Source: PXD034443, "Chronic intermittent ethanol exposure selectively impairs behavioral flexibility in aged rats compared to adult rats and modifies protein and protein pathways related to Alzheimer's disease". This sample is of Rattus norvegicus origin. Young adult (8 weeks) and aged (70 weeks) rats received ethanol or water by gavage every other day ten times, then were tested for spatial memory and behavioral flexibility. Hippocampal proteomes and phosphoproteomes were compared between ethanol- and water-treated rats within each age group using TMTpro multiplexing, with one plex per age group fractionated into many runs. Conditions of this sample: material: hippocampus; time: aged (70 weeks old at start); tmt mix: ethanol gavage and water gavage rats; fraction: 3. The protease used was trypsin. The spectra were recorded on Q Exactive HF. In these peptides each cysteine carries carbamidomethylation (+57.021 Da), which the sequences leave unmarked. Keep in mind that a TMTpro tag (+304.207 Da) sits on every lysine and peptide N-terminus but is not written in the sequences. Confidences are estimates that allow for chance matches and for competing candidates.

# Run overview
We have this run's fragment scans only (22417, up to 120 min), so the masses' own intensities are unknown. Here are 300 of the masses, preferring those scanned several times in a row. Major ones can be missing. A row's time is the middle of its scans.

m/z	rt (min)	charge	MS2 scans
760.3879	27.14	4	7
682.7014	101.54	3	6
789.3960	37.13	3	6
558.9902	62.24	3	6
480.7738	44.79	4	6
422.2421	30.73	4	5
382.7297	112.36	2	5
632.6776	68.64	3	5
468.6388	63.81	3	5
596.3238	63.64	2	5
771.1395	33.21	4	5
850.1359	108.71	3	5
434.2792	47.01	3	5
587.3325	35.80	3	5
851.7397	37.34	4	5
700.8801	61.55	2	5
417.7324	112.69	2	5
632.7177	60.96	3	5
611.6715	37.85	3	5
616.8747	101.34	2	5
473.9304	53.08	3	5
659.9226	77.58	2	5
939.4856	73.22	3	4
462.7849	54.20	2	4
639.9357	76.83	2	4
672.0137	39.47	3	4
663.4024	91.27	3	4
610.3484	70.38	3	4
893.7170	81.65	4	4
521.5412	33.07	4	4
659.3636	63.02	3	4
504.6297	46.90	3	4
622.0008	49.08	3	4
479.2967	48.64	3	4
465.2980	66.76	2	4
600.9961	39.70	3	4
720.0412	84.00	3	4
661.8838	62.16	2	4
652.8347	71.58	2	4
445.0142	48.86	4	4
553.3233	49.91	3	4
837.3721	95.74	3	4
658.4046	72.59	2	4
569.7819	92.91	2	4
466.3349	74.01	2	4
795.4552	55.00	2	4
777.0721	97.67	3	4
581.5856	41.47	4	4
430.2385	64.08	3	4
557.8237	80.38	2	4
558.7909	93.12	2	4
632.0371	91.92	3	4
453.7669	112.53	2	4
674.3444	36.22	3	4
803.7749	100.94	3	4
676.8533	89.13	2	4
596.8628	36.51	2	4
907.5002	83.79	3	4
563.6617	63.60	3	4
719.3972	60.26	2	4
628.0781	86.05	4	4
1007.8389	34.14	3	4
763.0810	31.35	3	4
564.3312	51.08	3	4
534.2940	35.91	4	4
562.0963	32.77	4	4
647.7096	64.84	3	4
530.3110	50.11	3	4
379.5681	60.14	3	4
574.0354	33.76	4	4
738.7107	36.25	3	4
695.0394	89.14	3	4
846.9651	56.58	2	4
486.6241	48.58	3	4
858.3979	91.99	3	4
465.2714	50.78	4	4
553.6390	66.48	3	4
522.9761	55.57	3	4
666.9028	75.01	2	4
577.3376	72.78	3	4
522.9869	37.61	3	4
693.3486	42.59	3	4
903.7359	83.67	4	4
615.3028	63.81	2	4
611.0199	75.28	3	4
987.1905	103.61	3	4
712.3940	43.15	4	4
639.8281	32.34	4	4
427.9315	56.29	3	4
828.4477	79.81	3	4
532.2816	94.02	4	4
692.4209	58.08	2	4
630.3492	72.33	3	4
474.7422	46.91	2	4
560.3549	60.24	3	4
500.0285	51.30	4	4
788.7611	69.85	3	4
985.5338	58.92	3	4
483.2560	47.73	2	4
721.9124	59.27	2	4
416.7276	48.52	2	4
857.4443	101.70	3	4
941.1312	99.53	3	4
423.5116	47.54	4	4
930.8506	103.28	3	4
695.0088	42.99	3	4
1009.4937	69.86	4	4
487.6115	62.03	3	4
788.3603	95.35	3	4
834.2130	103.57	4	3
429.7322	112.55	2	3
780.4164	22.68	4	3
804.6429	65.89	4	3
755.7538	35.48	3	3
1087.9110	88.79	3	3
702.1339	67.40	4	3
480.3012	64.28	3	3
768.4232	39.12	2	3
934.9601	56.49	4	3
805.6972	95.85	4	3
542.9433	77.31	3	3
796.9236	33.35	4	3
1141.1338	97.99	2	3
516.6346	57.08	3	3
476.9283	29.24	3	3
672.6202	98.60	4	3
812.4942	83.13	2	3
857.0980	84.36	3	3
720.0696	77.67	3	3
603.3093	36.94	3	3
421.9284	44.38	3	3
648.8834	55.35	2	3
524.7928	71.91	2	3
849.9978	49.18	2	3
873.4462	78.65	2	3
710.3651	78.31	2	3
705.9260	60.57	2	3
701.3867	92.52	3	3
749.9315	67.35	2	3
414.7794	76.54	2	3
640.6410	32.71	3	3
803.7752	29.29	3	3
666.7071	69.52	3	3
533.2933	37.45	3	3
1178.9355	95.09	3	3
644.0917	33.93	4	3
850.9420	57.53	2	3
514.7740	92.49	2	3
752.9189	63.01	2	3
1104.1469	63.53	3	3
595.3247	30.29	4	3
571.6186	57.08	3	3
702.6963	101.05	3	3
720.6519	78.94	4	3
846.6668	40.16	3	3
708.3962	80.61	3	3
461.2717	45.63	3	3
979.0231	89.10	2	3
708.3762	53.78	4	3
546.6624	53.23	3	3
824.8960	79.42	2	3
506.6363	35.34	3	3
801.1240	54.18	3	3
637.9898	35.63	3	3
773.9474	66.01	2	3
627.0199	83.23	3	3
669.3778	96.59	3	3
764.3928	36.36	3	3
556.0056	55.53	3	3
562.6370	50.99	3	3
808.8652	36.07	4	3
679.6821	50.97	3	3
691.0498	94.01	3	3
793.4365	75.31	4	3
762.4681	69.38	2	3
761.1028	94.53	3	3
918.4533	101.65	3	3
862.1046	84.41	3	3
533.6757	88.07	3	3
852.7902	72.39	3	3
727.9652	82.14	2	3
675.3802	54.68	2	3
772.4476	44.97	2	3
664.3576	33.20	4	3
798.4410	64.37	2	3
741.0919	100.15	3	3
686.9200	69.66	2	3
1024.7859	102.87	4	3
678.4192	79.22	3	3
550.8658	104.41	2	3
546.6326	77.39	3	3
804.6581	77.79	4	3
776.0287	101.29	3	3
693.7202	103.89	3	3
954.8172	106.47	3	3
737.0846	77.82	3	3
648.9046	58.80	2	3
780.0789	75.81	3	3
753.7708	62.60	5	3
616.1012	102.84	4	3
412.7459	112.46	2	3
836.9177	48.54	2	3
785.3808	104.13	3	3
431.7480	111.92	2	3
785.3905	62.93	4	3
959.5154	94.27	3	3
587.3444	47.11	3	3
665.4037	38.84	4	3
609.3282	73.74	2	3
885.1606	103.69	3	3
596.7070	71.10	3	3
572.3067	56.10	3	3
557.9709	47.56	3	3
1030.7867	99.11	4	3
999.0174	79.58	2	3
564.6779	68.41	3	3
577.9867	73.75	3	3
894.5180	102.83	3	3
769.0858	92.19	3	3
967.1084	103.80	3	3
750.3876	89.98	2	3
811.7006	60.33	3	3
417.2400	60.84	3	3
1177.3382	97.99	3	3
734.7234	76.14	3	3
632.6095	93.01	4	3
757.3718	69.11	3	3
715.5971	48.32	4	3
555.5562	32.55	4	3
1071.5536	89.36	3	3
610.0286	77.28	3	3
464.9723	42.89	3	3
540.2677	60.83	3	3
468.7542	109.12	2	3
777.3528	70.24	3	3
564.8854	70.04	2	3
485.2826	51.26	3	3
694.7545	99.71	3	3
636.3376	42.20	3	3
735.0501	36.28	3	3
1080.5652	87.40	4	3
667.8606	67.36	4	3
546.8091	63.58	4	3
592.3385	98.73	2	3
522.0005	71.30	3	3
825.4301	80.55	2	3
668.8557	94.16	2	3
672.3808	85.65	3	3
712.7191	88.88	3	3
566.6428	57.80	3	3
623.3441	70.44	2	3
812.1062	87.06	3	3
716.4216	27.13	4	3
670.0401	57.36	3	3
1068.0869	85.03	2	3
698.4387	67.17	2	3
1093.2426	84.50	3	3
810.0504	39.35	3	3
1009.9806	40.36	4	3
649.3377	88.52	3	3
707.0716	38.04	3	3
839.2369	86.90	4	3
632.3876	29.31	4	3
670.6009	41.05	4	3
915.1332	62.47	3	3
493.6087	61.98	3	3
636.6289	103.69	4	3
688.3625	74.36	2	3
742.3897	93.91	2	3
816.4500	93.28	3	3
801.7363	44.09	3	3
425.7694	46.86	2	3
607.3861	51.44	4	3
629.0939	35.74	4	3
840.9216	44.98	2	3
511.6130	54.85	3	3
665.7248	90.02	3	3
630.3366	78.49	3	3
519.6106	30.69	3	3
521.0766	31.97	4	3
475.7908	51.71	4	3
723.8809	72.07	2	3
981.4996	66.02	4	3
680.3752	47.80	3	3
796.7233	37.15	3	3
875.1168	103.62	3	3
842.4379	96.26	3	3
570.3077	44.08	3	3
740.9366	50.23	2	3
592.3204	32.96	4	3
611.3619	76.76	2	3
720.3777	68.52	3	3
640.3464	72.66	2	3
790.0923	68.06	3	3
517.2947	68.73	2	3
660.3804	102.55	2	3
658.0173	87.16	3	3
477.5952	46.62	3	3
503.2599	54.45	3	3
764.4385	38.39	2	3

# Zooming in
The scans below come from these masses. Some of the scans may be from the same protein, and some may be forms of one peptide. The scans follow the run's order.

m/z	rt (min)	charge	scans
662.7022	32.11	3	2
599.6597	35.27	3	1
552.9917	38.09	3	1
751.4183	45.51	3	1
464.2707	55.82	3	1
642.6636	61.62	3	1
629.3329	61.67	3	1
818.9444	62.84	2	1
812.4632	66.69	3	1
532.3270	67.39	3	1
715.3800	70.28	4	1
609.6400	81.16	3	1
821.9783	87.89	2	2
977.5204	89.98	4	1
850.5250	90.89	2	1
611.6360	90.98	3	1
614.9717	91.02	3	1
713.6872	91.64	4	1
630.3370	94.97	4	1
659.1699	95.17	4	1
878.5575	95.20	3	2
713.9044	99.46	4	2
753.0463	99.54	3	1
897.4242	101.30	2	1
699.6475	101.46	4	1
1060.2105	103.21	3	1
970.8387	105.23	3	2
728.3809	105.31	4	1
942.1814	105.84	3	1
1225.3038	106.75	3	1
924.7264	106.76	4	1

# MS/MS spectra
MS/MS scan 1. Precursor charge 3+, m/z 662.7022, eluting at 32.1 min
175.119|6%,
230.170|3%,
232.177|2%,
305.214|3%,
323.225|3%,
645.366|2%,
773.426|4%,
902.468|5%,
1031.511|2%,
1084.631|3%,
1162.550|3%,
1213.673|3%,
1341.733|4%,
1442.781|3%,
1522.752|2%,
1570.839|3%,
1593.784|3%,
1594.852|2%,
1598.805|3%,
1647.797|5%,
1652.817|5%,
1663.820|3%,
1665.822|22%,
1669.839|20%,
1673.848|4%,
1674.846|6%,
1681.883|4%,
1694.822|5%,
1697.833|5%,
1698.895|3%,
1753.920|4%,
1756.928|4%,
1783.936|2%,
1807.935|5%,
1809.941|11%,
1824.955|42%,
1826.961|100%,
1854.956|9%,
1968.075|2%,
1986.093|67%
Peak identities:
y1: 175.119
intact tag: 305.214
y5: 645.366
y6: 773.426
y7: 902.468
y8: 1031.511
b4: 1084.631
y9: 1162.550
b5: 1213.673
b6: 1341.733
b7: 1442.781
b8: 1570.839
y10: 1594.852
b9-NH3: 1681.883
b9: 1698.895
precursor: 1986.093
Top candidate: SKMEEQTQQIR (prob. 90%)
Source protein: Apolipoprotein E (Apoe, P02650)

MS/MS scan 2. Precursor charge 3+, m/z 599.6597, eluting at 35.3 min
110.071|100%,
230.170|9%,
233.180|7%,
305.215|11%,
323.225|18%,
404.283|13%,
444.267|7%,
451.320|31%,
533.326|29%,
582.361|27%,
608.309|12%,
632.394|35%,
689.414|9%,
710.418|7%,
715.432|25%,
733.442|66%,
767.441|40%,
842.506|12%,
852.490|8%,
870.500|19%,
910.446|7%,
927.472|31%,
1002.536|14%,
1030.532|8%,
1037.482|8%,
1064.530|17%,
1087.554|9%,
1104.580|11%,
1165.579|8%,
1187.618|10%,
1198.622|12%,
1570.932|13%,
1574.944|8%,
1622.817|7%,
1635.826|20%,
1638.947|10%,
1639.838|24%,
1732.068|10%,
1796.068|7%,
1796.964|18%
Peak identities:
H immonium: 110.071
intact tag: 305.215
b1: 404.283
y1: 451.320
b2: 533.326
y2: 582.361
b8(2+): 608.309
b3: 632.394
y3: 710.418
b4-H2O: 715.432
b4: 733.442
y4: 767.441
a5: 842.506
b5-H2O: 852.490
b5: 870.500
y5-NH3: 910.446
y5: 927.472
a6: 1002.536
b6: 1030.532
y6: 1064.530
b7: 1087.554
y7: 1165.579
precursor: 1796.964
Top candidate: VEVTHCGQMK (prob. 99%)
Source protein: Protein argonaute-1 (Ago1, D4AC38)

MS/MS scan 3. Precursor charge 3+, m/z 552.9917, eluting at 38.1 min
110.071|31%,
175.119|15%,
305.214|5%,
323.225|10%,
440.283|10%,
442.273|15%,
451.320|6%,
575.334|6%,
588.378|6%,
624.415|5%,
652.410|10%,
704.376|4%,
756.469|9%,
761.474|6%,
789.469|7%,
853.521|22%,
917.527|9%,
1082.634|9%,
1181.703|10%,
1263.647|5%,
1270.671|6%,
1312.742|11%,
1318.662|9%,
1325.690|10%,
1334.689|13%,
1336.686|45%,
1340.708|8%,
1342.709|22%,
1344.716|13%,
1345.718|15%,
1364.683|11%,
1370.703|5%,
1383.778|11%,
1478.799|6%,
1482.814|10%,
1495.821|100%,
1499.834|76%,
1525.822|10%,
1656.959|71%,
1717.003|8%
Peak identities:
y1: 175.119
intact tag: 305.214
y5: 575.334
y6: 704.376
b4: 1082.634
b5: 1181.703
b6: 1312.742
b7: 1383.778
precursor: 1656.959
Top candidate: SKEEVMAVR (prob. 90%)
Source protein: Ecotropic viral integration site 5-like (Evi5l, A0A0G2K1A4)

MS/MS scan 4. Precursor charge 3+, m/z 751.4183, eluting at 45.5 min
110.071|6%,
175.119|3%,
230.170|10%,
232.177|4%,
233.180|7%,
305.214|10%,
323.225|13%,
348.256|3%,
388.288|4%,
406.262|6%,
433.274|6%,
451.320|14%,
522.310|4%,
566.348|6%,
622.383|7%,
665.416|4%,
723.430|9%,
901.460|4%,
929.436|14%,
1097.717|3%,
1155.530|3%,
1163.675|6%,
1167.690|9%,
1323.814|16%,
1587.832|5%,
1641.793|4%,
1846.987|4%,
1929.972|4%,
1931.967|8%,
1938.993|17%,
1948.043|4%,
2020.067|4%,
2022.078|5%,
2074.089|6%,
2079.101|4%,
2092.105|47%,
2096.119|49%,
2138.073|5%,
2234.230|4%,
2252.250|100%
Peak identities:
intact tag: 305.214
b1: 406.262
y1: 451.320
y2: 566.348
y3: 665.416
b10(2+): 901.460
b5: 929.436
y4: 1097.717
b7: 1155.530
y6: 1323.814
b8: 1587.832
y10: 1846.987
precursor: 2252.250
Top candidate: TFCSEPEKVDK (prob. 99%)
Source protein: Ceruloplasmin (Cp, A0A8I6A708)

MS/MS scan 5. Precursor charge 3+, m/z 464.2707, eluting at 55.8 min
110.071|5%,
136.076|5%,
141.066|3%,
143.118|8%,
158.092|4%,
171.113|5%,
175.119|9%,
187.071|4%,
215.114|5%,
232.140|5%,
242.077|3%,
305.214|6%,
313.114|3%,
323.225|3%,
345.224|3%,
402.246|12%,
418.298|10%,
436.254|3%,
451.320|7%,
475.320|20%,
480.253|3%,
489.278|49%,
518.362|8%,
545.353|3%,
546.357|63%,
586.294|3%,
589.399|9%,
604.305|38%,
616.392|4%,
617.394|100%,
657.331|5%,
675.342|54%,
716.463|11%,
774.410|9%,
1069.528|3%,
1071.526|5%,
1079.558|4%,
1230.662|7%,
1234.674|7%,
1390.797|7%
Peak identities:
AV-CO internal: 143.118
y1-NH3: 158.092
AV internal: 171.113
y1: 175.119
AD internal: 187.071
y2-NH3: 215.114
y2: 232.140
intact tag: 305.214
y3: 345.224
y4: 402.246
b1: 418.298
b2: 475.320
y5: 489.278
a3: 518.362
b3: 546.357
y6-H2O: 586.294
a4: 589.399
y6: 604.305
b4: 617.394
y7-H2O: 657.331
y7: 675.342
b5: 716.463
y8: 774.410
precursor: 1390.797
Top candidate: LGAAVADSGIGR (prob. 99%)
Source protein: Serine/threonine-protein kinase WNK1 (Wnk1, Q9JIH7)

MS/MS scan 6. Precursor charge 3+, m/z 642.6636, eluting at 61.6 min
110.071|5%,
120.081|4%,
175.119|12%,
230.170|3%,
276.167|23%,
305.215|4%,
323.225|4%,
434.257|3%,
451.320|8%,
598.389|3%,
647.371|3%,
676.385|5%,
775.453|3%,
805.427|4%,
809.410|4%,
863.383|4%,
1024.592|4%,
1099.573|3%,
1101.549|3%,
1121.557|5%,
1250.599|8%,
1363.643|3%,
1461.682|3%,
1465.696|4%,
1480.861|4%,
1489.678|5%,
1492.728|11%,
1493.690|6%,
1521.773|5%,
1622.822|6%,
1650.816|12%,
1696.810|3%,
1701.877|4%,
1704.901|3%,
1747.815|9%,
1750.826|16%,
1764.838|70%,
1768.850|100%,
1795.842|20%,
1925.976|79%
Peak identities:
y1: 175.119
y2: 276.167
intact tag: 305.215
b1: 434.257
b3: 676.385
y10: 1099.573
y11: 1250.599
y13: 1492.728
b11: 1521.773
a12: 1622.822
b12: 1650.816
precursor: 1925.976
Top candidate: ELEEQLGPVAEETR, carrying a sodium ion in place of a proton (+21.982 Da) at an undetermined site (prob. 40%)
Source protein: Apolipoprotein E (Apoe, P02650), if the peptide is right

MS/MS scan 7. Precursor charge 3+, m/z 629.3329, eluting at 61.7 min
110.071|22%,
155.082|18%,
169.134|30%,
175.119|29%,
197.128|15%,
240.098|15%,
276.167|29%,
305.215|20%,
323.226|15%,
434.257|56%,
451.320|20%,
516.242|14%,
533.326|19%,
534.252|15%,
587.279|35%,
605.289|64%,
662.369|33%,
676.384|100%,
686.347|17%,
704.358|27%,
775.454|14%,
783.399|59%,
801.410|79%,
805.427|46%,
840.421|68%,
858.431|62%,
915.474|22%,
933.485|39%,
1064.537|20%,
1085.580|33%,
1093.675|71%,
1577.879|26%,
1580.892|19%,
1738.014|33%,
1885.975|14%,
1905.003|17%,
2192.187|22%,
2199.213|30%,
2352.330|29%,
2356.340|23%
Peak identities: no assignments
Top candidate: unknown

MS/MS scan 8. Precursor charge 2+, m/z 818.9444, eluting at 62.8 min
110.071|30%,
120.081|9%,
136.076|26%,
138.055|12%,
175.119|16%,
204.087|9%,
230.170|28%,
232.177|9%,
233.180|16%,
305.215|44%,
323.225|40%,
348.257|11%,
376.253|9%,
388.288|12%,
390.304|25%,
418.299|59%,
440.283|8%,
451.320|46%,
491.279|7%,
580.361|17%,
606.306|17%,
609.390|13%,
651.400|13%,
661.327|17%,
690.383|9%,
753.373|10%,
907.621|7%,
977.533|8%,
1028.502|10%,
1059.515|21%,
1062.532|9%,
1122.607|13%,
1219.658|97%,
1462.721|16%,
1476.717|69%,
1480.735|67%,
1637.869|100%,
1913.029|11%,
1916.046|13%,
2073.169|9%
Peak identities:
F immonium: 120.081
intact tag: 305.215
a1: 348.257
b1: 376.253
y1: 451.320
b2: 491.279
b3: 606.306
y3: 609.390
b4: 753.373
b6: 1028.502
Top candidate: ADDFFQGTK (prob. 80%)
Source protein: Dihydropyrimidinase-related protein 2 (Dpysl2, P47942), if the peptide is right

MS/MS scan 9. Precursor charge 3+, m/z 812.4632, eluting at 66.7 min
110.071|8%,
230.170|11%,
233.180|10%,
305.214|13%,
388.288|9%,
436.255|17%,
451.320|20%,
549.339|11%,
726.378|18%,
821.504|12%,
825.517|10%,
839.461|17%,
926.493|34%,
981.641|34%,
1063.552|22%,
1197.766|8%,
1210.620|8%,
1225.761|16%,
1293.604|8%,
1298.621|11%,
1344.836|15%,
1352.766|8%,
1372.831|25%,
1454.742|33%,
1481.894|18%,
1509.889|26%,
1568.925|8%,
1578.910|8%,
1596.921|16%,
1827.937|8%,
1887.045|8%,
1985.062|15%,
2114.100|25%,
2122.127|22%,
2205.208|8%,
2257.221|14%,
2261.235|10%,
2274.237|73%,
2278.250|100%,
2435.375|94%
Peak identities:
H immonium: 110.071
intact tag: 305.214
b1: 436.255
y1: 451.320
b2: 549.339
y3: 726.378
y4: 839.461
y5: 926.493
b3: 981.641
y6: 1063.552
a5: 1197.766
y7: 1210.620
b5: 1225.761
a6: 1344.836
b6: 1372.831
y9: 1454.742
a7: 1481.894
b7: 1509.889
a8: 1568.925
b8-H2O: 1578.910
b8: 1596.921
y10: 1887.045
b11: 1985.062
precursor: 2435.375
Top candidate: MIKPFFHSLCDK (prob. 99%)
Source protein: Thioredoxin (Txn, P11232)

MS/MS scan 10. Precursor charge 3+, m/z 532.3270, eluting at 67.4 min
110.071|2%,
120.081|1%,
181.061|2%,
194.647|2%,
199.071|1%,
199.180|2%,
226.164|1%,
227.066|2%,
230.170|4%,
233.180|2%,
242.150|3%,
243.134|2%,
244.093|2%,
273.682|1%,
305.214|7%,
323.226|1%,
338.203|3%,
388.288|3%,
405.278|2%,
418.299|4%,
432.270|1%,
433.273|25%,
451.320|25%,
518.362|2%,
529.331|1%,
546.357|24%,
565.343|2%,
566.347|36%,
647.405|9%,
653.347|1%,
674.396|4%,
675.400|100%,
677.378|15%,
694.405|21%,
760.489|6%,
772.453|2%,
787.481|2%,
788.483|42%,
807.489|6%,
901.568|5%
Peak identities:
y1(2+): 226.164
LQ internal: 242.150
LE internal: 243.134
QD internal: 244.093
intact tag: 305.214
a1: 405.278
b1: 433.273
y1: 451.320
a2: 518.362
b2-NH3: 529.331
b2: 546.357
y2: 566.347
a3: 647.405
b3: 675.400
y3-NH3: 677.378
y3: 694.405
a4: 760.489
b4: 788.483
y4: 807.489
b5: 901.568
Top candidate: QLEILQDK (prob. 99%)
Source protein: Acid-sensing ion channel 1 (Asic1, P55926)

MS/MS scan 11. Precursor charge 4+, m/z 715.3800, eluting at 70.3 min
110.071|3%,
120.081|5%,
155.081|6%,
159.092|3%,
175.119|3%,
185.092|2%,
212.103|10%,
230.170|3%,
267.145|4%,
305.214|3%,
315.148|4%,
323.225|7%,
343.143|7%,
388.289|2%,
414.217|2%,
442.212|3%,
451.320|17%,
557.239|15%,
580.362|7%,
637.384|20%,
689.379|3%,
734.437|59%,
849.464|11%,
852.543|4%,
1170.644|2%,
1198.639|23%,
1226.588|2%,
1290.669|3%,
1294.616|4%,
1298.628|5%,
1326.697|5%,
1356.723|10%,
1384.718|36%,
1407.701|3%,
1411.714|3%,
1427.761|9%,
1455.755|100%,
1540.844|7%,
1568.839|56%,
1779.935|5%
Peak identities:
PG internal: 155.081
W immonium: 159.092
PGG internal: 212.103
intact tag: 305.214
PGGM internal: 343.143
PGGMV internal: 442.212
y1: 451.320
PGGMVD internal: 557.239
y2: 580.362
y3: 637.384
y4: 734.437
y5: 849.464
b2: 852.543
a5: 1170.644
b5: 1198.639
y10: 1290.669
a6: 1356.723
b6: 1384.718
a7: 1427.761
b7: 1455.755
a8: 1540.844
b8: 1568.839
b11: 1779.935
Top candidate: KDCGEWAIPGGMVDPGEK (prob. 99%)
Source protein: ADP-ribose pyrophosphatase, mitochondrial (Nudt9, Q5XIG0)

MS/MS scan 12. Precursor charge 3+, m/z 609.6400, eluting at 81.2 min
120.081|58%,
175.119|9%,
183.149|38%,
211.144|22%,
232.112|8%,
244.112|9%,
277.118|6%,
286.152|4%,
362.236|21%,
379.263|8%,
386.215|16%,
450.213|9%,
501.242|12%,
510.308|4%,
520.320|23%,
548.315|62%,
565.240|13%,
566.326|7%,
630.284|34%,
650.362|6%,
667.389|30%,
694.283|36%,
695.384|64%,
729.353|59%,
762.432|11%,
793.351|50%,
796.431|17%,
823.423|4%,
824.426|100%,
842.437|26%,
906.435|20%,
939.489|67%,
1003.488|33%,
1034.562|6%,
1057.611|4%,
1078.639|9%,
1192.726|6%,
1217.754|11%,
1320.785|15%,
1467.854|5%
Peak identities:
F immonium: 120.081
y1: 175.119
PL-CO internal: 183.149
PL internal: 211.144
FE internal: 277.118
y2-NH3: 286.152
b1: 362.236
y3-CH4SO: 386.215
y3: 450.213
y4-CH4SO: 501.242
a2: 520.320
b2: 548.315
y4: 565.240
y5-CH4SO: 630.284
a3: 667.389
y5: 694.283
b3: 695.384
y6-CH4SO: 729.353
y6: 793.351
a4: 796.431
b4: 824.426
y7-CH4SO: 842.437
y7: 906.435
y8-CH4SO: 939.489
y8: 1003.488
b6: 1034.562
Top candidate: GWFEPLVEDM(ox)QR (prob. 99%)
Source protein: Apolipoprotein E (Apoe, P02650)

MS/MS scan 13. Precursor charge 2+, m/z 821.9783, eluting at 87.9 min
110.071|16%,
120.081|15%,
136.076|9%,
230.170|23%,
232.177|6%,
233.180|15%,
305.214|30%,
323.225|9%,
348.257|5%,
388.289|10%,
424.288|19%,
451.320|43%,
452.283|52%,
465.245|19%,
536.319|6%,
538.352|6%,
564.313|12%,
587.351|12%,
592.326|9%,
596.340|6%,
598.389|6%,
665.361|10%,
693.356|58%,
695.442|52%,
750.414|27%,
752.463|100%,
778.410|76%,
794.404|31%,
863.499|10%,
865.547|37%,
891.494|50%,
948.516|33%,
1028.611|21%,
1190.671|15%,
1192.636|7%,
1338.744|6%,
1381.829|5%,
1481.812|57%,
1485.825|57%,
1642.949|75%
Peak identities:
F immonium: 120.081
Y immonium: 136.076
intact tag: 305.214
a1: 424.288
y1: 451.320
b1: 452.283
a2: 587.351
y7(2+): 596.340
y2: 598.389
y3: 695.442
a3: 750.414
y4: 752.463
b3: 778.410
a4: 863.499
y5: 865.547
b4: 891.494
b5: 948.516
y6: 1028.611
b7: 1192.636
precursor: 1642.949
Top candidate: FYYLGPFK (prob. 99%)
Source protein: Cadherin 10 (Cdh10, F1LR98)

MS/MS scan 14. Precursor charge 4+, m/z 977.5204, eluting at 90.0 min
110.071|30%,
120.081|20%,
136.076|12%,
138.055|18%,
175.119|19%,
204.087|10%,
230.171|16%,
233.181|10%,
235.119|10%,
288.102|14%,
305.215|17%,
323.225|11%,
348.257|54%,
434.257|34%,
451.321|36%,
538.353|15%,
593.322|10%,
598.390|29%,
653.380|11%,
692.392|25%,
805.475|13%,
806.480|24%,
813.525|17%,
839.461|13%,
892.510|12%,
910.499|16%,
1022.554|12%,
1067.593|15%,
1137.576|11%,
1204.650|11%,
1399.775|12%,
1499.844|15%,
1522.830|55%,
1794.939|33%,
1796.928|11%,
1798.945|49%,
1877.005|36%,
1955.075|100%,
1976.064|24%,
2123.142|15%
Peak identities:
H immonium: 110.071
F immonium: 120.081
intact tag: 305.215
y1: 451.321
y2: 538.353
y8-H2O(2+): 593.322
y3: 653.380
y4: 839.461
y5: 910.499
b7: 1399.775
Top candidate: GFIDDDKVTFEVFVQADAPHGVAWDSK selected as M+1 (prob. 60%)
Source protein: Ubiquitin carboxyl-terminal hydrolase 7 (Usp7, Q4VSI4), if the peptide is right

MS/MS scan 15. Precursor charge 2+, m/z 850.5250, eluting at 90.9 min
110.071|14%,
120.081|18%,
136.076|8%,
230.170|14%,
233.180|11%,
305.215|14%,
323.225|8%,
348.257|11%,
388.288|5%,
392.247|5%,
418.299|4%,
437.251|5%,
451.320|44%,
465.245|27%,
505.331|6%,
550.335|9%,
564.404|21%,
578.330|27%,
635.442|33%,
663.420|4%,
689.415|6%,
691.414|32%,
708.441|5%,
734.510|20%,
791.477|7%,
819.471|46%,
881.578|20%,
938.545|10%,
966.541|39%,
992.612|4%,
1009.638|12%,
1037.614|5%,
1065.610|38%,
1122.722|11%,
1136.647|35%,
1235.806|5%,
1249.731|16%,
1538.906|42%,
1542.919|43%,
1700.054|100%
Peak identities:
F immonium: 120.081
intact tag: 305.215
a1: 437.251
y1: 451.320
b1: 465.245
a2: 550.335
y2: 564.404
b2: 578.330
y3: 635.442
a3: 663.420
b3: 691.414
y4: 734.510
a4: 791.477
b4: 819.471
y5: 881.578
a5: 938.545
b5: 966.541
y6-NH3: 992.612
y6: 1009.638
a6: 1037.614
b6: 1065.610
y7: 1122.722
b7: 1136.647
y8: 1235.806
b8: 1249.731
precursor: 1700.054
Top candidate: CILQFVAIK (prob. 99%)
Source protein: ADP-ribose pyrophosphatase, mitochondrial (Nudt9, Q5XIG0)

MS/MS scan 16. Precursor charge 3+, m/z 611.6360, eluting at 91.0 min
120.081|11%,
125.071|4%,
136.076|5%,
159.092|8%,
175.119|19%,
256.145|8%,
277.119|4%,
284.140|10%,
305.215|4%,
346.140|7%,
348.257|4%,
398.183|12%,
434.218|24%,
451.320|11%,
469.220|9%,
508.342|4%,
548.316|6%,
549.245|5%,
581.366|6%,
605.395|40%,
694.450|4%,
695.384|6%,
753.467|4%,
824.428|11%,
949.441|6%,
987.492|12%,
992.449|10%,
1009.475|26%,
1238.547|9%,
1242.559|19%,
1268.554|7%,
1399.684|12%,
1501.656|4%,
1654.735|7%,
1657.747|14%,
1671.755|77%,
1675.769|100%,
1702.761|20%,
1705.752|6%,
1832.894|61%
Compared with scan 12, this peptide measures about 5.99 Da heavier. The peaks in common include scan 12's b2, b3 and y1.
Peak identities:
F immonium: 120.081
W immonium: 159.092
y1: 175.119
intact tag: 305.215
y3: 434.218
b2: 548.316
y4: 549.245
b3: 695.384
y8: 987.492
y10-NH3: 1268.554
b9: 1399.684
precursor: 1832.894
Top candidate: GWFEPLVEDMQR plus a sodium ion in place of a proton (+21.982 Da), site not determined (prob. 90%)
Source protein: Apolipoprotein E (Apoe, P02650)

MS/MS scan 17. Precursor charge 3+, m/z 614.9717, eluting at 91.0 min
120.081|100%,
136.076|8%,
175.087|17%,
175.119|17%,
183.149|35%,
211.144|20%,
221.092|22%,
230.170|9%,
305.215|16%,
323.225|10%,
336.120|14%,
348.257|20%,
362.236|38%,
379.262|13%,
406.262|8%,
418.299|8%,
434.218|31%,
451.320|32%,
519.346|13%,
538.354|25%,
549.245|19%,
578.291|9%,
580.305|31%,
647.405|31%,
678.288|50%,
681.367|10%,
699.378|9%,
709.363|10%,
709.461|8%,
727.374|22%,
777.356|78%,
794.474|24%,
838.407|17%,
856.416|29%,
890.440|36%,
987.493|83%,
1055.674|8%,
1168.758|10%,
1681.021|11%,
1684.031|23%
Against scan 16, the neutral mass is about 10.01 Da heavier. The peaks in common include scan 16's y1, y3, y4 and y8.
Peak identities:
F immonium: 120.081
y1: 175.119
PL-CO internal: 183.149
PL internal: 211.144
intact tag: 305.215
b1: 362.236
y3: 434.218
y4: 549.245
b2: 580.305
y5: 678.288
a3: 699.378
b3-H2O: 709.363
b3: 727.374
y6: 777.356
b4-H2O: 838.407
b4: 856.416
y7: 890.440
y8: 987.493
Top candidate: GW(diox)FEPLVEDMQR (prob. 90%)
Source protein: Apolipoprotein E (Apoe, P02650)

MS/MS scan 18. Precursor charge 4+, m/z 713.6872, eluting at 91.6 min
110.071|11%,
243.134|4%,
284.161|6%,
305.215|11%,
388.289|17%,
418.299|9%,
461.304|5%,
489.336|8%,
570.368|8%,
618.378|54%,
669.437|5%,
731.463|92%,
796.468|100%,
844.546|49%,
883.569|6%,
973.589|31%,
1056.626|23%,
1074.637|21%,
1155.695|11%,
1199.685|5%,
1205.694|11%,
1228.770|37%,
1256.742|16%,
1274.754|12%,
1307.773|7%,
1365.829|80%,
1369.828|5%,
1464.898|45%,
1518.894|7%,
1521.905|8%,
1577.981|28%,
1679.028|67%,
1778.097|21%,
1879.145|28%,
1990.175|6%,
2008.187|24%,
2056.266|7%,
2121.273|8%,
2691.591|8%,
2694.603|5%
Peak identities:
H immonium: 110.071
EL internal: 243.134
PVS internal: 284.161
intact tag: 305.215
b1: 418.299
b2: 489.336
HK internal: 570.368
b3: 618.378
VHK internal: 669.437
b4: 731.463
y7: 796.468
b5: 844.546
b6: 973.589
b7-H2O: 1056.626
b7: 1074.637
b8-H2O: 1155.695
y8: 1228.770
b9-H2O: 1256.742
b9: 1274.754
y9: 1365.829
b10-H2O: 1369.828
y10: 1464.898
y11: 1577.981
y12: 1679.028
y13: 1778.097
y14: 1879.145
y15-H2O: 1990.175
y15: 2008.187
b13: 2056.266
y16: 2121.273
Top candidate: IAELLETVTLVHKPVSLQPR (prob. 99%)
Source protein: Ubiquitin carboxyl-terminal hydrolase 10 (Usp10, Q3KR59)

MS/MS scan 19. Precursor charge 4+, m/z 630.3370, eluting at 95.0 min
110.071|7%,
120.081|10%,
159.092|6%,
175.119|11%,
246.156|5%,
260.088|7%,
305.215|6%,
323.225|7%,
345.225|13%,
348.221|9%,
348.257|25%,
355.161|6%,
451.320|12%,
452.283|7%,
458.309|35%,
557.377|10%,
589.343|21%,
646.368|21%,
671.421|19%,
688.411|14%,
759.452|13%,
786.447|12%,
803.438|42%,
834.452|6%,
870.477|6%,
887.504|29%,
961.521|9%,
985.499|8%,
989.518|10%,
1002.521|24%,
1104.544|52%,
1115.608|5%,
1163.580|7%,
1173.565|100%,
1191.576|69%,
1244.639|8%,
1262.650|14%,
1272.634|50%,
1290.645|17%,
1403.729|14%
Peak identities:
H immonium: 110.071
F immonium: 120.081
W immonium: 159.092
y1: 175.119
y2: 246.156
intact tag: 305.215
y3: 345.225
b1: 452.283
y4: 458.309
y5: 557.377
b2: 589.343
y6: 671.421
b3: 688.411
y7: 786.447
b4: 803.438
a5: 961.521
y9-NH3: 985.499
b5: 989.518
y9: 1002.521
b6: 1104.544
y10: 1115.608
a7: 1163.580
b7-H2O: 1173.565
b7: 1191.576
a8: 1262.650
b8-H2O: 1272.634
b8: 1290.645
b9: 1403.729
Top candidate: FHVDWDSVLIDTDNVIVAR (prob. 99%)
Source protein: Inactive dipeptidyl peptidase 10 (Dpp10, Q6Q629)

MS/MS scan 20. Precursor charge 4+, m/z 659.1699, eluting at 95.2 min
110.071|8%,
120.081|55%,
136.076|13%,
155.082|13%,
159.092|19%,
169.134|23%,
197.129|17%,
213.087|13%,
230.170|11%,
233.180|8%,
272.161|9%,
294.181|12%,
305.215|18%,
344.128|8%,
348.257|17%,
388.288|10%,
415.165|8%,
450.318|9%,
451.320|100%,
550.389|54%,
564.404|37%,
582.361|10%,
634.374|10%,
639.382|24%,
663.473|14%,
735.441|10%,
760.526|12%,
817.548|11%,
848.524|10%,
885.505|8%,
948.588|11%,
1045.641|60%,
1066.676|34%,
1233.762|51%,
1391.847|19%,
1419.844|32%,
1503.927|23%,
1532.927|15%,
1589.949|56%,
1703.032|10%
Peak identities:
W immonium: 159.092
intact tag: 305.215
y1: 451.320
y2: 564.404
b3: 634.374
y3: 663.473
y4: 760.526
y5: 817.548
b4: 1066.676
Top candidate: TIDKPAWLGLLGPVIK (prob. 99%)
Source protein: Ceruloplasmin (Cp, A0A8I6A708)

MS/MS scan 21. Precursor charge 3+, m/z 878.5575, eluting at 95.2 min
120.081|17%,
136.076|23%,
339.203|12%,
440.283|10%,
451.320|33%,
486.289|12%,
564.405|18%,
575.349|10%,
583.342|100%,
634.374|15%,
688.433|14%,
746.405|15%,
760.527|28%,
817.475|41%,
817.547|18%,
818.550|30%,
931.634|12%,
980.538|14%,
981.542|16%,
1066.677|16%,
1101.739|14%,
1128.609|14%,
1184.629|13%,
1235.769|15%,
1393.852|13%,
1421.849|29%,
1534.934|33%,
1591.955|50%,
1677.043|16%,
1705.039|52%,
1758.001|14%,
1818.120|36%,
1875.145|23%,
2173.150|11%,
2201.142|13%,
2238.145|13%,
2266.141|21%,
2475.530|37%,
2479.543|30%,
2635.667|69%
The same neutral mass as scan 20, in a different charge state and at about the same time. The peaks in common include that scan's b3, b4, y1, y2, y4 and y5.
Peak identities:
y1: 451.320
y2: 564.405
b3: 634.374
y4: 760.527
y5: 817.547
b4: 1066.677
Top candidate: TIDKPAWLGLLGPVIK (prob. 90%)
Source protein: Ceruloplasmin (Cp, A0A8I6A708)

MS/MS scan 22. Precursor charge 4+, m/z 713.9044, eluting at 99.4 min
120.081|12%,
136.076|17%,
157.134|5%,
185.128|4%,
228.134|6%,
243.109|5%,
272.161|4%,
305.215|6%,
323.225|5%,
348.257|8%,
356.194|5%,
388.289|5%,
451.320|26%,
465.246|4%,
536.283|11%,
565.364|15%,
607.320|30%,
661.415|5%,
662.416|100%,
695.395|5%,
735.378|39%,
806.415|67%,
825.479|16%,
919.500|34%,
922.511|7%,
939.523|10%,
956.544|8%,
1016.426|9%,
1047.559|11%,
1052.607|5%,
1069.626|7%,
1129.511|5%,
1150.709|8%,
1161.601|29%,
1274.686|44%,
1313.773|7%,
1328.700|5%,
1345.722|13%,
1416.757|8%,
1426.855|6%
Peak identities:
Y immonium: 136.076
AL-CO internal: 157.134
AL internal: 185.128
NI internal: 228.134
QN internal: 243.109
AIS internal: 272.161
intact tag: 305.215
LQN internal: 356.194
y1: 451.320
b1: 465.246
b2: 536.283
y2: 565.364
b3: 607.320
y3: 662.416
b4: 735.378
b5: 806.415
y4: 825.479
b6: 919.500
y5: 939.523
b7: 1047.559
y6: 1052.607
b8: 1161.601
b9: 1274.686
b10-NH3: 1328.700
b10: 1345.722
b11: 1416.757
Top candidate: CAAQALQNIAAISLAINYPNK (prob. 99%)
Source protein: Zinc finger ZZ-type and EF-hand domain containing 1 (Zzef1, D3ZG78)

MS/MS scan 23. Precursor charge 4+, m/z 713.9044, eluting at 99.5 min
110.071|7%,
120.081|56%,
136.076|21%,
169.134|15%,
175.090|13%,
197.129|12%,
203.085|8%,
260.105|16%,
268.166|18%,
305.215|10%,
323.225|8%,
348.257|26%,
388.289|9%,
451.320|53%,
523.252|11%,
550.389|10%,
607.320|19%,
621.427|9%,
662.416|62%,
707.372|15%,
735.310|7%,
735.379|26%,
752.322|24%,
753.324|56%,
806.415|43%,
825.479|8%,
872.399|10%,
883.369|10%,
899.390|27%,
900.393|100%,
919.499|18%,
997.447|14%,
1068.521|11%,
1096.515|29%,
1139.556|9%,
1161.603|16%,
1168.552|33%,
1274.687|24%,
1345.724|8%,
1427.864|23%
Same precursor as scan 22 and at about the same time. Shared peaks include scan 22's b5, b6, b8, b9, b10, y1, y3 and y4.
Peak identities:
Y immonium: 136.076
intact tag: 305.215
y1: 451.320
b3: 607.320
y3: 662.416
b4: 735.379
b5: 806.415
y4: 825.479
b6: 919.499
b8: 1161.603
b9: 1274.687
b10: 1345.724
Top candidate: CAAQALQNIAAISLAINYPNK (prob. 99%)
Source protein: Zinc finger ZZ-type and EF-hand domain containing 1 (Zzef1, D3ZG78)

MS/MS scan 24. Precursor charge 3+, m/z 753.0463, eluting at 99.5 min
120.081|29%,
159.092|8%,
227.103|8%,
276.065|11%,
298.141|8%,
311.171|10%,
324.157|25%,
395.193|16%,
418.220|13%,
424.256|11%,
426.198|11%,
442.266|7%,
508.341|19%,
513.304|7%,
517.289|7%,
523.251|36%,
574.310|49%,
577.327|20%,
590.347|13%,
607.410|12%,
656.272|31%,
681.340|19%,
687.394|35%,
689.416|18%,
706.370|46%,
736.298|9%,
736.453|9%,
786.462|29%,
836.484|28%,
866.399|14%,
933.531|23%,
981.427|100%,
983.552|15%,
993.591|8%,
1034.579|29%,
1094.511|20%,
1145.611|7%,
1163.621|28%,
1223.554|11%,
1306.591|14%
Peak identities:
F immonium: 120.081
W immonium: 159.092
CD internal: 276.065
y3: 418.220
y4: 517.289
y5: 574.310
b3: 577.327
y6: 687.394
b4: 706.370
y7: 786.462
b5: 866.399
y8: 933.531
b6: 981.427
y9: 1034.579
b7: 1094.511
y10-H2O: 1145.611
y10: 1163.621
b8: 1223.554
b9-H2O: 1306.591
Top candidate: GTNECDIETFVLGVWGR (prob. 99%)
Source protein: a variant or close relative of Tubulointerstitial nephritis antigen-like (Tinagl1, Q9EQT5)

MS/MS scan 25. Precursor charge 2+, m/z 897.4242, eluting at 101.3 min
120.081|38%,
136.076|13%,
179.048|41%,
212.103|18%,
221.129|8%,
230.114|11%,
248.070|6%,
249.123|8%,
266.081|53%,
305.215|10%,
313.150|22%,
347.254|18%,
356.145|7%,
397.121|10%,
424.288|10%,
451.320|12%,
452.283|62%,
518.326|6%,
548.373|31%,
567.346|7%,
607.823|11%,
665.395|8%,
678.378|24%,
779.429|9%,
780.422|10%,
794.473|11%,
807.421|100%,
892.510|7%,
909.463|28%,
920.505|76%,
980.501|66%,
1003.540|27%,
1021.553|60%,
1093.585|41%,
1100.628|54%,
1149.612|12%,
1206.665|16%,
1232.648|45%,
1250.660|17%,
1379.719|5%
Peak identities:
F immonium: 120.081
y1: 179.048
TQ-H2O internal: 212.103
TF-CO internal: 221.129
TQ internal: 230.114
y2-H2O: 248.070
TF internal: 249.123
y2: 266.081
intact tag: 305.215
PEE internal: 356.145
y3: 397.121
a1: 424.288
b1: 452.283
b3: 678.378
a4: 779.429
b4: 807.421
a5: 892.510
b5: 920.505
b6-H2O: 1003.540
b6: 1021.553
b7: 1149.612
b8-H2O: 1232.648
b8: 1250.660
b9-H2O: 1379.719
Top candidate: FPEELTQTFMSC (prob. 99%)
Source protein: Elongation factor 1-gamma (Eef1g, Q68FR6)

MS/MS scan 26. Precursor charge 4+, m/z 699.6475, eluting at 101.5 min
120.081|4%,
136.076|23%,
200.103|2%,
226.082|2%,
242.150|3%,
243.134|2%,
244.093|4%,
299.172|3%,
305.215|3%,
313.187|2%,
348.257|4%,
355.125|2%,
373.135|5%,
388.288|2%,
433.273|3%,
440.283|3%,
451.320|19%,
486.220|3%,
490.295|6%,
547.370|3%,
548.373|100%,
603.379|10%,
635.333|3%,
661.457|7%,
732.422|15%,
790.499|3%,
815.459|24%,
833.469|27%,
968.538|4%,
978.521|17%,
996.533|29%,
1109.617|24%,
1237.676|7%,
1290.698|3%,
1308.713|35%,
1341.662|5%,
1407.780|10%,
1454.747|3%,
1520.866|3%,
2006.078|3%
Peak identities:
Y immonium: 136.076
QA internal: 200.103
EN-H2O internal: 226.082
LQ internal: 242.150
LE internal: 243.134
EN internal: 244.093
QAV internal: 299.172
intact tag: 305.215
LQA internal: 313.187
ENE-H2O internal: 355.125
ENE internal: 373.135
b1: 433.273
y1: 451.320
LENE internal: 486.220
b2: 490.295
y2: 548.373
b3: 603.379
y3: 661.457
b4: 732.422
y4: 790.499
b5-H2O: 815.459
b5: 833.469
a6: 968.538
b6-H2O: 978.521
b6: 996.533
b7: 1109.617
b8: 1237.676
b9-H2O: 1290.698
b9: 1308.713
b10: 1407.780
b11: 1520.866
b15: 2006.078
Top candidate: QGLETYLQAVILENEELPK (prob. 99%)
Source protein: Sorting nexin-24 (Snx24, Q5U2S5)

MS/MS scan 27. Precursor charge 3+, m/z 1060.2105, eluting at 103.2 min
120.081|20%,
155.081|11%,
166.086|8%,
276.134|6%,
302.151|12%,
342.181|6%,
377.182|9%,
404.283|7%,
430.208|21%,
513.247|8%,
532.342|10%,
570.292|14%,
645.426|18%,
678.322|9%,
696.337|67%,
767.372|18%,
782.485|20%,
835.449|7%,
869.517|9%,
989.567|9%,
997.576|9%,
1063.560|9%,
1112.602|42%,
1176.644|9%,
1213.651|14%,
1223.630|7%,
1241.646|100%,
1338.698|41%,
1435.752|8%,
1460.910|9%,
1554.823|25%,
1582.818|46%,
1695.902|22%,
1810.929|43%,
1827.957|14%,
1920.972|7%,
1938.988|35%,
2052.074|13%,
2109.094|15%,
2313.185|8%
Peak identities:
F immonium: 120.081
PG internal: 155.081
y1: 166.086
FQ internal: 276.134
PGF internal: 302.151
PPF internal: 342.181
y3-H2O: 377.182
b1: 404.283
PGFQ internal: 430.208
b2: 532.342
PPFID internal: 570.292
b3: 645.426
y6-H2O: 678.322
y6: 696.337
y7: 767.372
b4: 782.485
b5: 869.517
b6: 997.576
b7: 1112.602
a8: 1213.651
b8-H2O: 1223.630
b8: 1241.646
b9: 1338.698
b10: 1435.752
a11: 1554.823
b11: 1582.818
b12: 1695.902
b13: 1810.929
b14-H2O: 1920.972
b14: 1938.988
b15: 2052.074
b16: 2109.094
b18: 2313.185
Top candidate: VQIHSQDEPPFIDQLGFGVAPGFQTF (prob. 99%)
Source protein: Acid-sensing ion channel 1 (Asic1, P55926)

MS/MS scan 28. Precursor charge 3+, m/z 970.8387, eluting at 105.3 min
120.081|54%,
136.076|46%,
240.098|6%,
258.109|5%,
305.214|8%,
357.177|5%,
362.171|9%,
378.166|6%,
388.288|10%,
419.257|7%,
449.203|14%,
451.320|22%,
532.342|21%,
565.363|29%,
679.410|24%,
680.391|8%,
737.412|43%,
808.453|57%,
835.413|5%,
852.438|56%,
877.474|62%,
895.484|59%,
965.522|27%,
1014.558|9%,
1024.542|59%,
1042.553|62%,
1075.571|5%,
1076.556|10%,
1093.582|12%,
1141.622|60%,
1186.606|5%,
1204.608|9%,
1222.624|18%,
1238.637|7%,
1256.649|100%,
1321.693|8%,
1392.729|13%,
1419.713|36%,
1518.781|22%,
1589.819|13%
Peak identities:
F immonium: 120.081
Y immonium: 136.076
EQ-H2O internal: 240.098
EQ internal: 258.109
intact tag: 305.214
VEQ internal: 357.177
FVD internal: 362.171
VDY internal: 378.166
b1: 419.257
SFVD internal: 449.203
y1: 451.320
b2: 532.342
y2: 565.363
b3: 679.410
y3: 680.391
y4: 737.412
b4: 808.453
y5-NH3: 835.413
y5: 852.438
b5-H2O: 877.474
b5: 895.484
y6: 965.522
a6: 1014.558
b6-H2O: 1024.542
b6: 1042.553
y7-H2O: 1075.571
y7-NH3: 1076.556
y7: 1093.582
b7: 1141.622
y8-H2O: 1204.608
y8: 1222.624
b8-H2O: 1238.637
b8: 1256.649
y9: 1321.693
y10: 1392.729
b9: 1419.713
b10: 1518.781
b11: 1589.819
Top candidate: NIFESFVDYVAVEQLDGDNK (prob. 99%)
Source protein: Ubiquitin carboxyl-terminal hydrolase 7 (Usp7, Q4VSI4)

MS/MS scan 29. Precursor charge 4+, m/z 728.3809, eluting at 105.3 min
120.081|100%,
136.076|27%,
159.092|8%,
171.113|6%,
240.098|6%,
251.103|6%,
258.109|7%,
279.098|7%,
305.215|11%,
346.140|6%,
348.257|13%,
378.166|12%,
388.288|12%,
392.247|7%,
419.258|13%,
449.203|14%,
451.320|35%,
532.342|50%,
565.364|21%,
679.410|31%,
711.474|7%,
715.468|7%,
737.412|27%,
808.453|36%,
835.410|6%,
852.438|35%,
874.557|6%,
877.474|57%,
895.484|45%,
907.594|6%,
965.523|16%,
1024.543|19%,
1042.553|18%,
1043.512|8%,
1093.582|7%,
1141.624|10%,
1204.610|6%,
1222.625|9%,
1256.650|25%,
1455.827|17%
The same neutral mass as scan 28, in a different charge state and at about the same time. Shared peaks include scan 28's b8, y1, y2, y4, y5, y6, y7 and y8.
Peak identities:
F immonium: 120.081
Y immonium: 136.076
VA internal: 171.113
EQ-H2O internal: 240.098
DY-CO internal: 251.103
EQ internal: 258.109
DY internal: 279.098
intact tag: 305.215
VDY internal: 378.166
b1: 419.258
SFVD internal: 449.203
y1: 451.320
b2: 532.342
y2: 565.364
b3: 679.410
y4: 737.412
b4: 808.453
y5-NH3: 835.410
y5: 852.438
b5-H2O: 877.474
b5: 895.484
y6: 965.523
b6-H2O: 1024.543
b6: 1042.553
y16-NH3(2+): 1043.512
y7: 1093.582
b7: 1141.624
y8-H2O: 1204.610
y8: 1222.625
b8: 1256.650
Top candidate: NIFESFVDYVAVEQLDGDNK (prob. 99%)
Source protein: Ubiquitin carboxyl-terminal hydrolase 7 (Usp7, Q4VSI4)

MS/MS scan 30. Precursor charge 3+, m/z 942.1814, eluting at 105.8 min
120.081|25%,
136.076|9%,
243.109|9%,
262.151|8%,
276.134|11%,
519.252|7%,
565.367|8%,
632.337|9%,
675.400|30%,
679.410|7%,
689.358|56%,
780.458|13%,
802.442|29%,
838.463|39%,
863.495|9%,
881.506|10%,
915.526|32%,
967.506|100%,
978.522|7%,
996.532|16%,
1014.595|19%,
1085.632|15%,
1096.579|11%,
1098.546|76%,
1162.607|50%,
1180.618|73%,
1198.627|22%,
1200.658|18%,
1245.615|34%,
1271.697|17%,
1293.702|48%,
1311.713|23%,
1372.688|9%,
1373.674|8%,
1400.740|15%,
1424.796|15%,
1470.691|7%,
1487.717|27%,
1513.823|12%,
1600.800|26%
Peak identities:
F immonium: 120.081
y2: 262.151
y4: 519.252
b2: 565.367
y5: 632.337
b4: 679.410
y6: 689.358
b5: 780.458
y7: 802.442
b6-H2O: 863.495
b6: 881.506
y8: 915.526
b7-H2O: 978.522
b7: 996.532
y9: 1014.595
y10: 1085.632
b9-H2O: 1180.618
b9: 1198.627
y11: 1200.658
y12: 1271.697
b10-H2O: 1293.702
b10: 1311.713
y13: 1400.740
b11: 1424.796
y14: 1513.823
Top candidate: FLGGTTDTTILEADAVLLGLQESR (prob. 99%)
Source protein: RCG41402, isoform CRA_b (rCG_41402, A6IH68)

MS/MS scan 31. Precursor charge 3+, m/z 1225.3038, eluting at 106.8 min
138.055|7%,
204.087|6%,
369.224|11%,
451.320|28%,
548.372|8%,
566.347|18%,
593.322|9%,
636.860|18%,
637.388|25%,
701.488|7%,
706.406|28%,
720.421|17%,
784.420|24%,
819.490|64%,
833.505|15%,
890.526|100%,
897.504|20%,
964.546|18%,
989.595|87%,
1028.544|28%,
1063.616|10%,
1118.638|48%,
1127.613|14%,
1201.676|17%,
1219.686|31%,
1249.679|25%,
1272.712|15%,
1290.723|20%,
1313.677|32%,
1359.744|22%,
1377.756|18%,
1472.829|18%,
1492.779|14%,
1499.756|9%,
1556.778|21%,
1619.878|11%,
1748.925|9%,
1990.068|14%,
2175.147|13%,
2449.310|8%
Peak identities:
y1: 451.320
y2: 566.347
b3: 593.322
y3: 637.388
b4: 706.406
y4-CH4SO: 720.421
y4: 784.420
b5: 819.490
y5-CH4SO: 833.505
b6: 890.526
y5: 897.504
y6-CH4SO: 964.546
b7: 989.595
y6: 1028.544
y7-CH4SO: 1063.616
b8: 1118.638
y7: 1127.613
b9-H2O: 1201.676
b9: 1219.686
y9-CH4SO: 1249.679
b10-H2O: 1272.712
b10: 1290.723
y9: 1313.677
b11-H2O: 1359.744
b11: 1377.756
b12-H2O: 1472.829
y11-CH4SO: 1492.779
y10: 1499.756
y11: 1556.778
b13: 1619.878
b14: 1748.925
b16: 1990.068
b18: 2175.147
Top candidate: SSNLLAVETASLEEQLQGWGEVMLM(ox)ADK (prob. 99%)
Source protein: ADP-ribosylation-like factor 6-interacting protein (Arl6ip1, F7EPD6)

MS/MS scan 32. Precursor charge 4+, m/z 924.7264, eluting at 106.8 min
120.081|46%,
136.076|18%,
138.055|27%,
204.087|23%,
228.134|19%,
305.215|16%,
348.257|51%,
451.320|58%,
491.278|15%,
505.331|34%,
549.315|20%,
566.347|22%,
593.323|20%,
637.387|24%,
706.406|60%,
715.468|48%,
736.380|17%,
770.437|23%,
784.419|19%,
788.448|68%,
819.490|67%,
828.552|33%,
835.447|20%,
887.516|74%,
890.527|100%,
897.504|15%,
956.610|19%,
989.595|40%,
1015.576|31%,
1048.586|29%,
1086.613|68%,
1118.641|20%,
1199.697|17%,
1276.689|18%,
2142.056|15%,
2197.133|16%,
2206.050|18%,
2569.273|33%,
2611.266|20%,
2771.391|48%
Peak identities:
intact tag: 305.215
y1: 451.320
y2-NH3: 549.315
y2: 566.347
b3: 593.323
y3: 637.387
b4: 706.406
y4: 784.419
b5: 819.490
b6: 890.527
y5: 897.504
b7: 989.595
b8: 1118.641
y16-CH4SO: 2142.056
y16: 2206.050
b21: 2569.273
Top candidate: SSNLLAVETASLEEQLQGWGEVMLM(ox)ADK + a sodium ion in place of a proton (+21.982 Da) (site open) (prob. 40%)
Source protein: ADP-ribosylation-like factor 6-interacting protein (Arl6ip1, F7EPD6), if the peptide is right

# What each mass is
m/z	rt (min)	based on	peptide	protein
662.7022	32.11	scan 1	SKMEEQTQQIR	Apoe
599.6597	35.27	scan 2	VEVTHCGQMK	Ago1
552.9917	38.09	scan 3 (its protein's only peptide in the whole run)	SKEEVMAVR	Evi5l (rests on one peptide)
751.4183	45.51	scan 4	TFCSEPEKVDK	Ceruloplasmin (A0A8I6A708)
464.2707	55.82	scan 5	LGAAVADSGIGR	Wnk1
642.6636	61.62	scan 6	ELEEQLGPVAEETR, carrying a sodium ion in place of a proton (+21.982 Da) at an undetermined site (only a guess)	Apoe, if the peptide is right
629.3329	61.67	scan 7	unassigned	-
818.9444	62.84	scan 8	ADDFFQGTK (uncertain)	Dpysl2, if the peptide is right
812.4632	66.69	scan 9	MIKPFFHSLCDK	Txn
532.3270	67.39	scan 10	QLEILQDK	Asic1
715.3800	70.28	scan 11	KDCGEWAIPGGMVDPGEK	Nudt9
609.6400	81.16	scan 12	GWFEPLVEDM(ox)QR	Apoe
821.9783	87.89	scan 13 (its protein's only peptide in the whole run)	FYYLGPFK	Cdh10 (rests on one peptide)
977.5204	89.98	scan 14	GFIDDDKVTFEVFVQADAPHGVAWDSK selected as M+1 (uncertain)	Usp7, if the peptide is right
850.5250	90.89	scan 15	CILQFVAIK	Nudt9
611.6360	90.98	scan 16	GWFEPLVEDMQR with a sodium ion in place of a proton (+21.982 Da) (unlocalised)	Apoe
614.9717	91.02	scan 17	GW(diox)FEPLVEDMQR	Apoe
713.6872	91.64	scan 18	IAELLETVTLVHKPVSLQPR	Usp10
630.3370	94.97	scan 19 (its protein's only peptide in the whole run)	FHVDWDSVLIDTDNVIVAR	Dpp10 (rests on one peptide)
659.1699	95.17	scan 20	TIDKPAWLGLLGPVIK	Ceruloplasmin (A0A8I6A708)
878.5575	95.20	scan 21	TIDKPAWLGLLGPVIK	Ceruloplasmin (A0A8I6A708)
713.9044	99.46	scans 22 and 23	CAAQALQNIAAISLAINYPNK	Zzef1
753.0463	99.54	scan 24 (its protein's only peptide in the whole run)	GTNECDIETFVLGVWGR	a variant or close relative of Tinagl1 (rests on one peptide)
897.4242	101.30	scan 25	FPEELTQTFMSC	Eef1g
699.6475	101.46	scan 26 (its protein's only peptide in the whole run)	QGLETYLQAVILENEELPK	Snx24 (rests on one peptide)
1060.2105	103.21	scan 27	VQIHSQDEPPFIDQLGFGVAPGFQTF	Asic1
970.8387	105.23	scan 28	NIFESFVDYVAVEQLDGDNK	Usp7
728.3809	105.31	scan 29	NIFESFVDYVAVEQLDGDNK	Usp7
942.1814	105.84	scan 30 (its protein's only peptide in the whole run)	FLGGTTDTTILEADAVLLGLQESR	RCG41402, isoform CRA_b (A6IH68) (rests on one peptide)
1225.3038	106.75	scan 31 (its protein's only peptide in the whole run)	SSNLLAVETASLEEQLQGWGEVMLM(ox)ADK	Arl6ip1 (rests on one peptide)
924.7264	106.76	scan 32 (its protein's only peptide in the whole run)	SSNLLAVETASLEEQLQGWGEVMLM(ox)ADK and a sodium ion in place of a proton (+21.982 Da), position not fixed by the fragments (only a guess)	Arl6ip1, if the peptide is right (rests on one peptide)

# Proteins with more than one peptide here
- Scans 1, 12, 16 and 17: 2 peptides of Apolipoprotein E (Apoe, P02650). These scans cover residues 251-261 and 273-284 of its 312 residues. Scan 6 may belong here too.
- Scans 4, 20 and 21: 2 peptides of Ceruloplasmin (Cp, A0A8I6A708). These scans cover residues 83-98 and 237-247 of its 1084 residues.
- Scans 10 and 27: 2 peptides of Acid-sensing ion channel 1 (Asic1, P55926). These scans cover residues 134-141 and 247-272 of its 526 residues.
- Scans 11 and 15: 2 peptides of ADP-ribose pyrophosphatase, mitochondrial (Nudt9, Q5XIG0). These scans cover residues 195-203 and 205-222 of its 350 residues.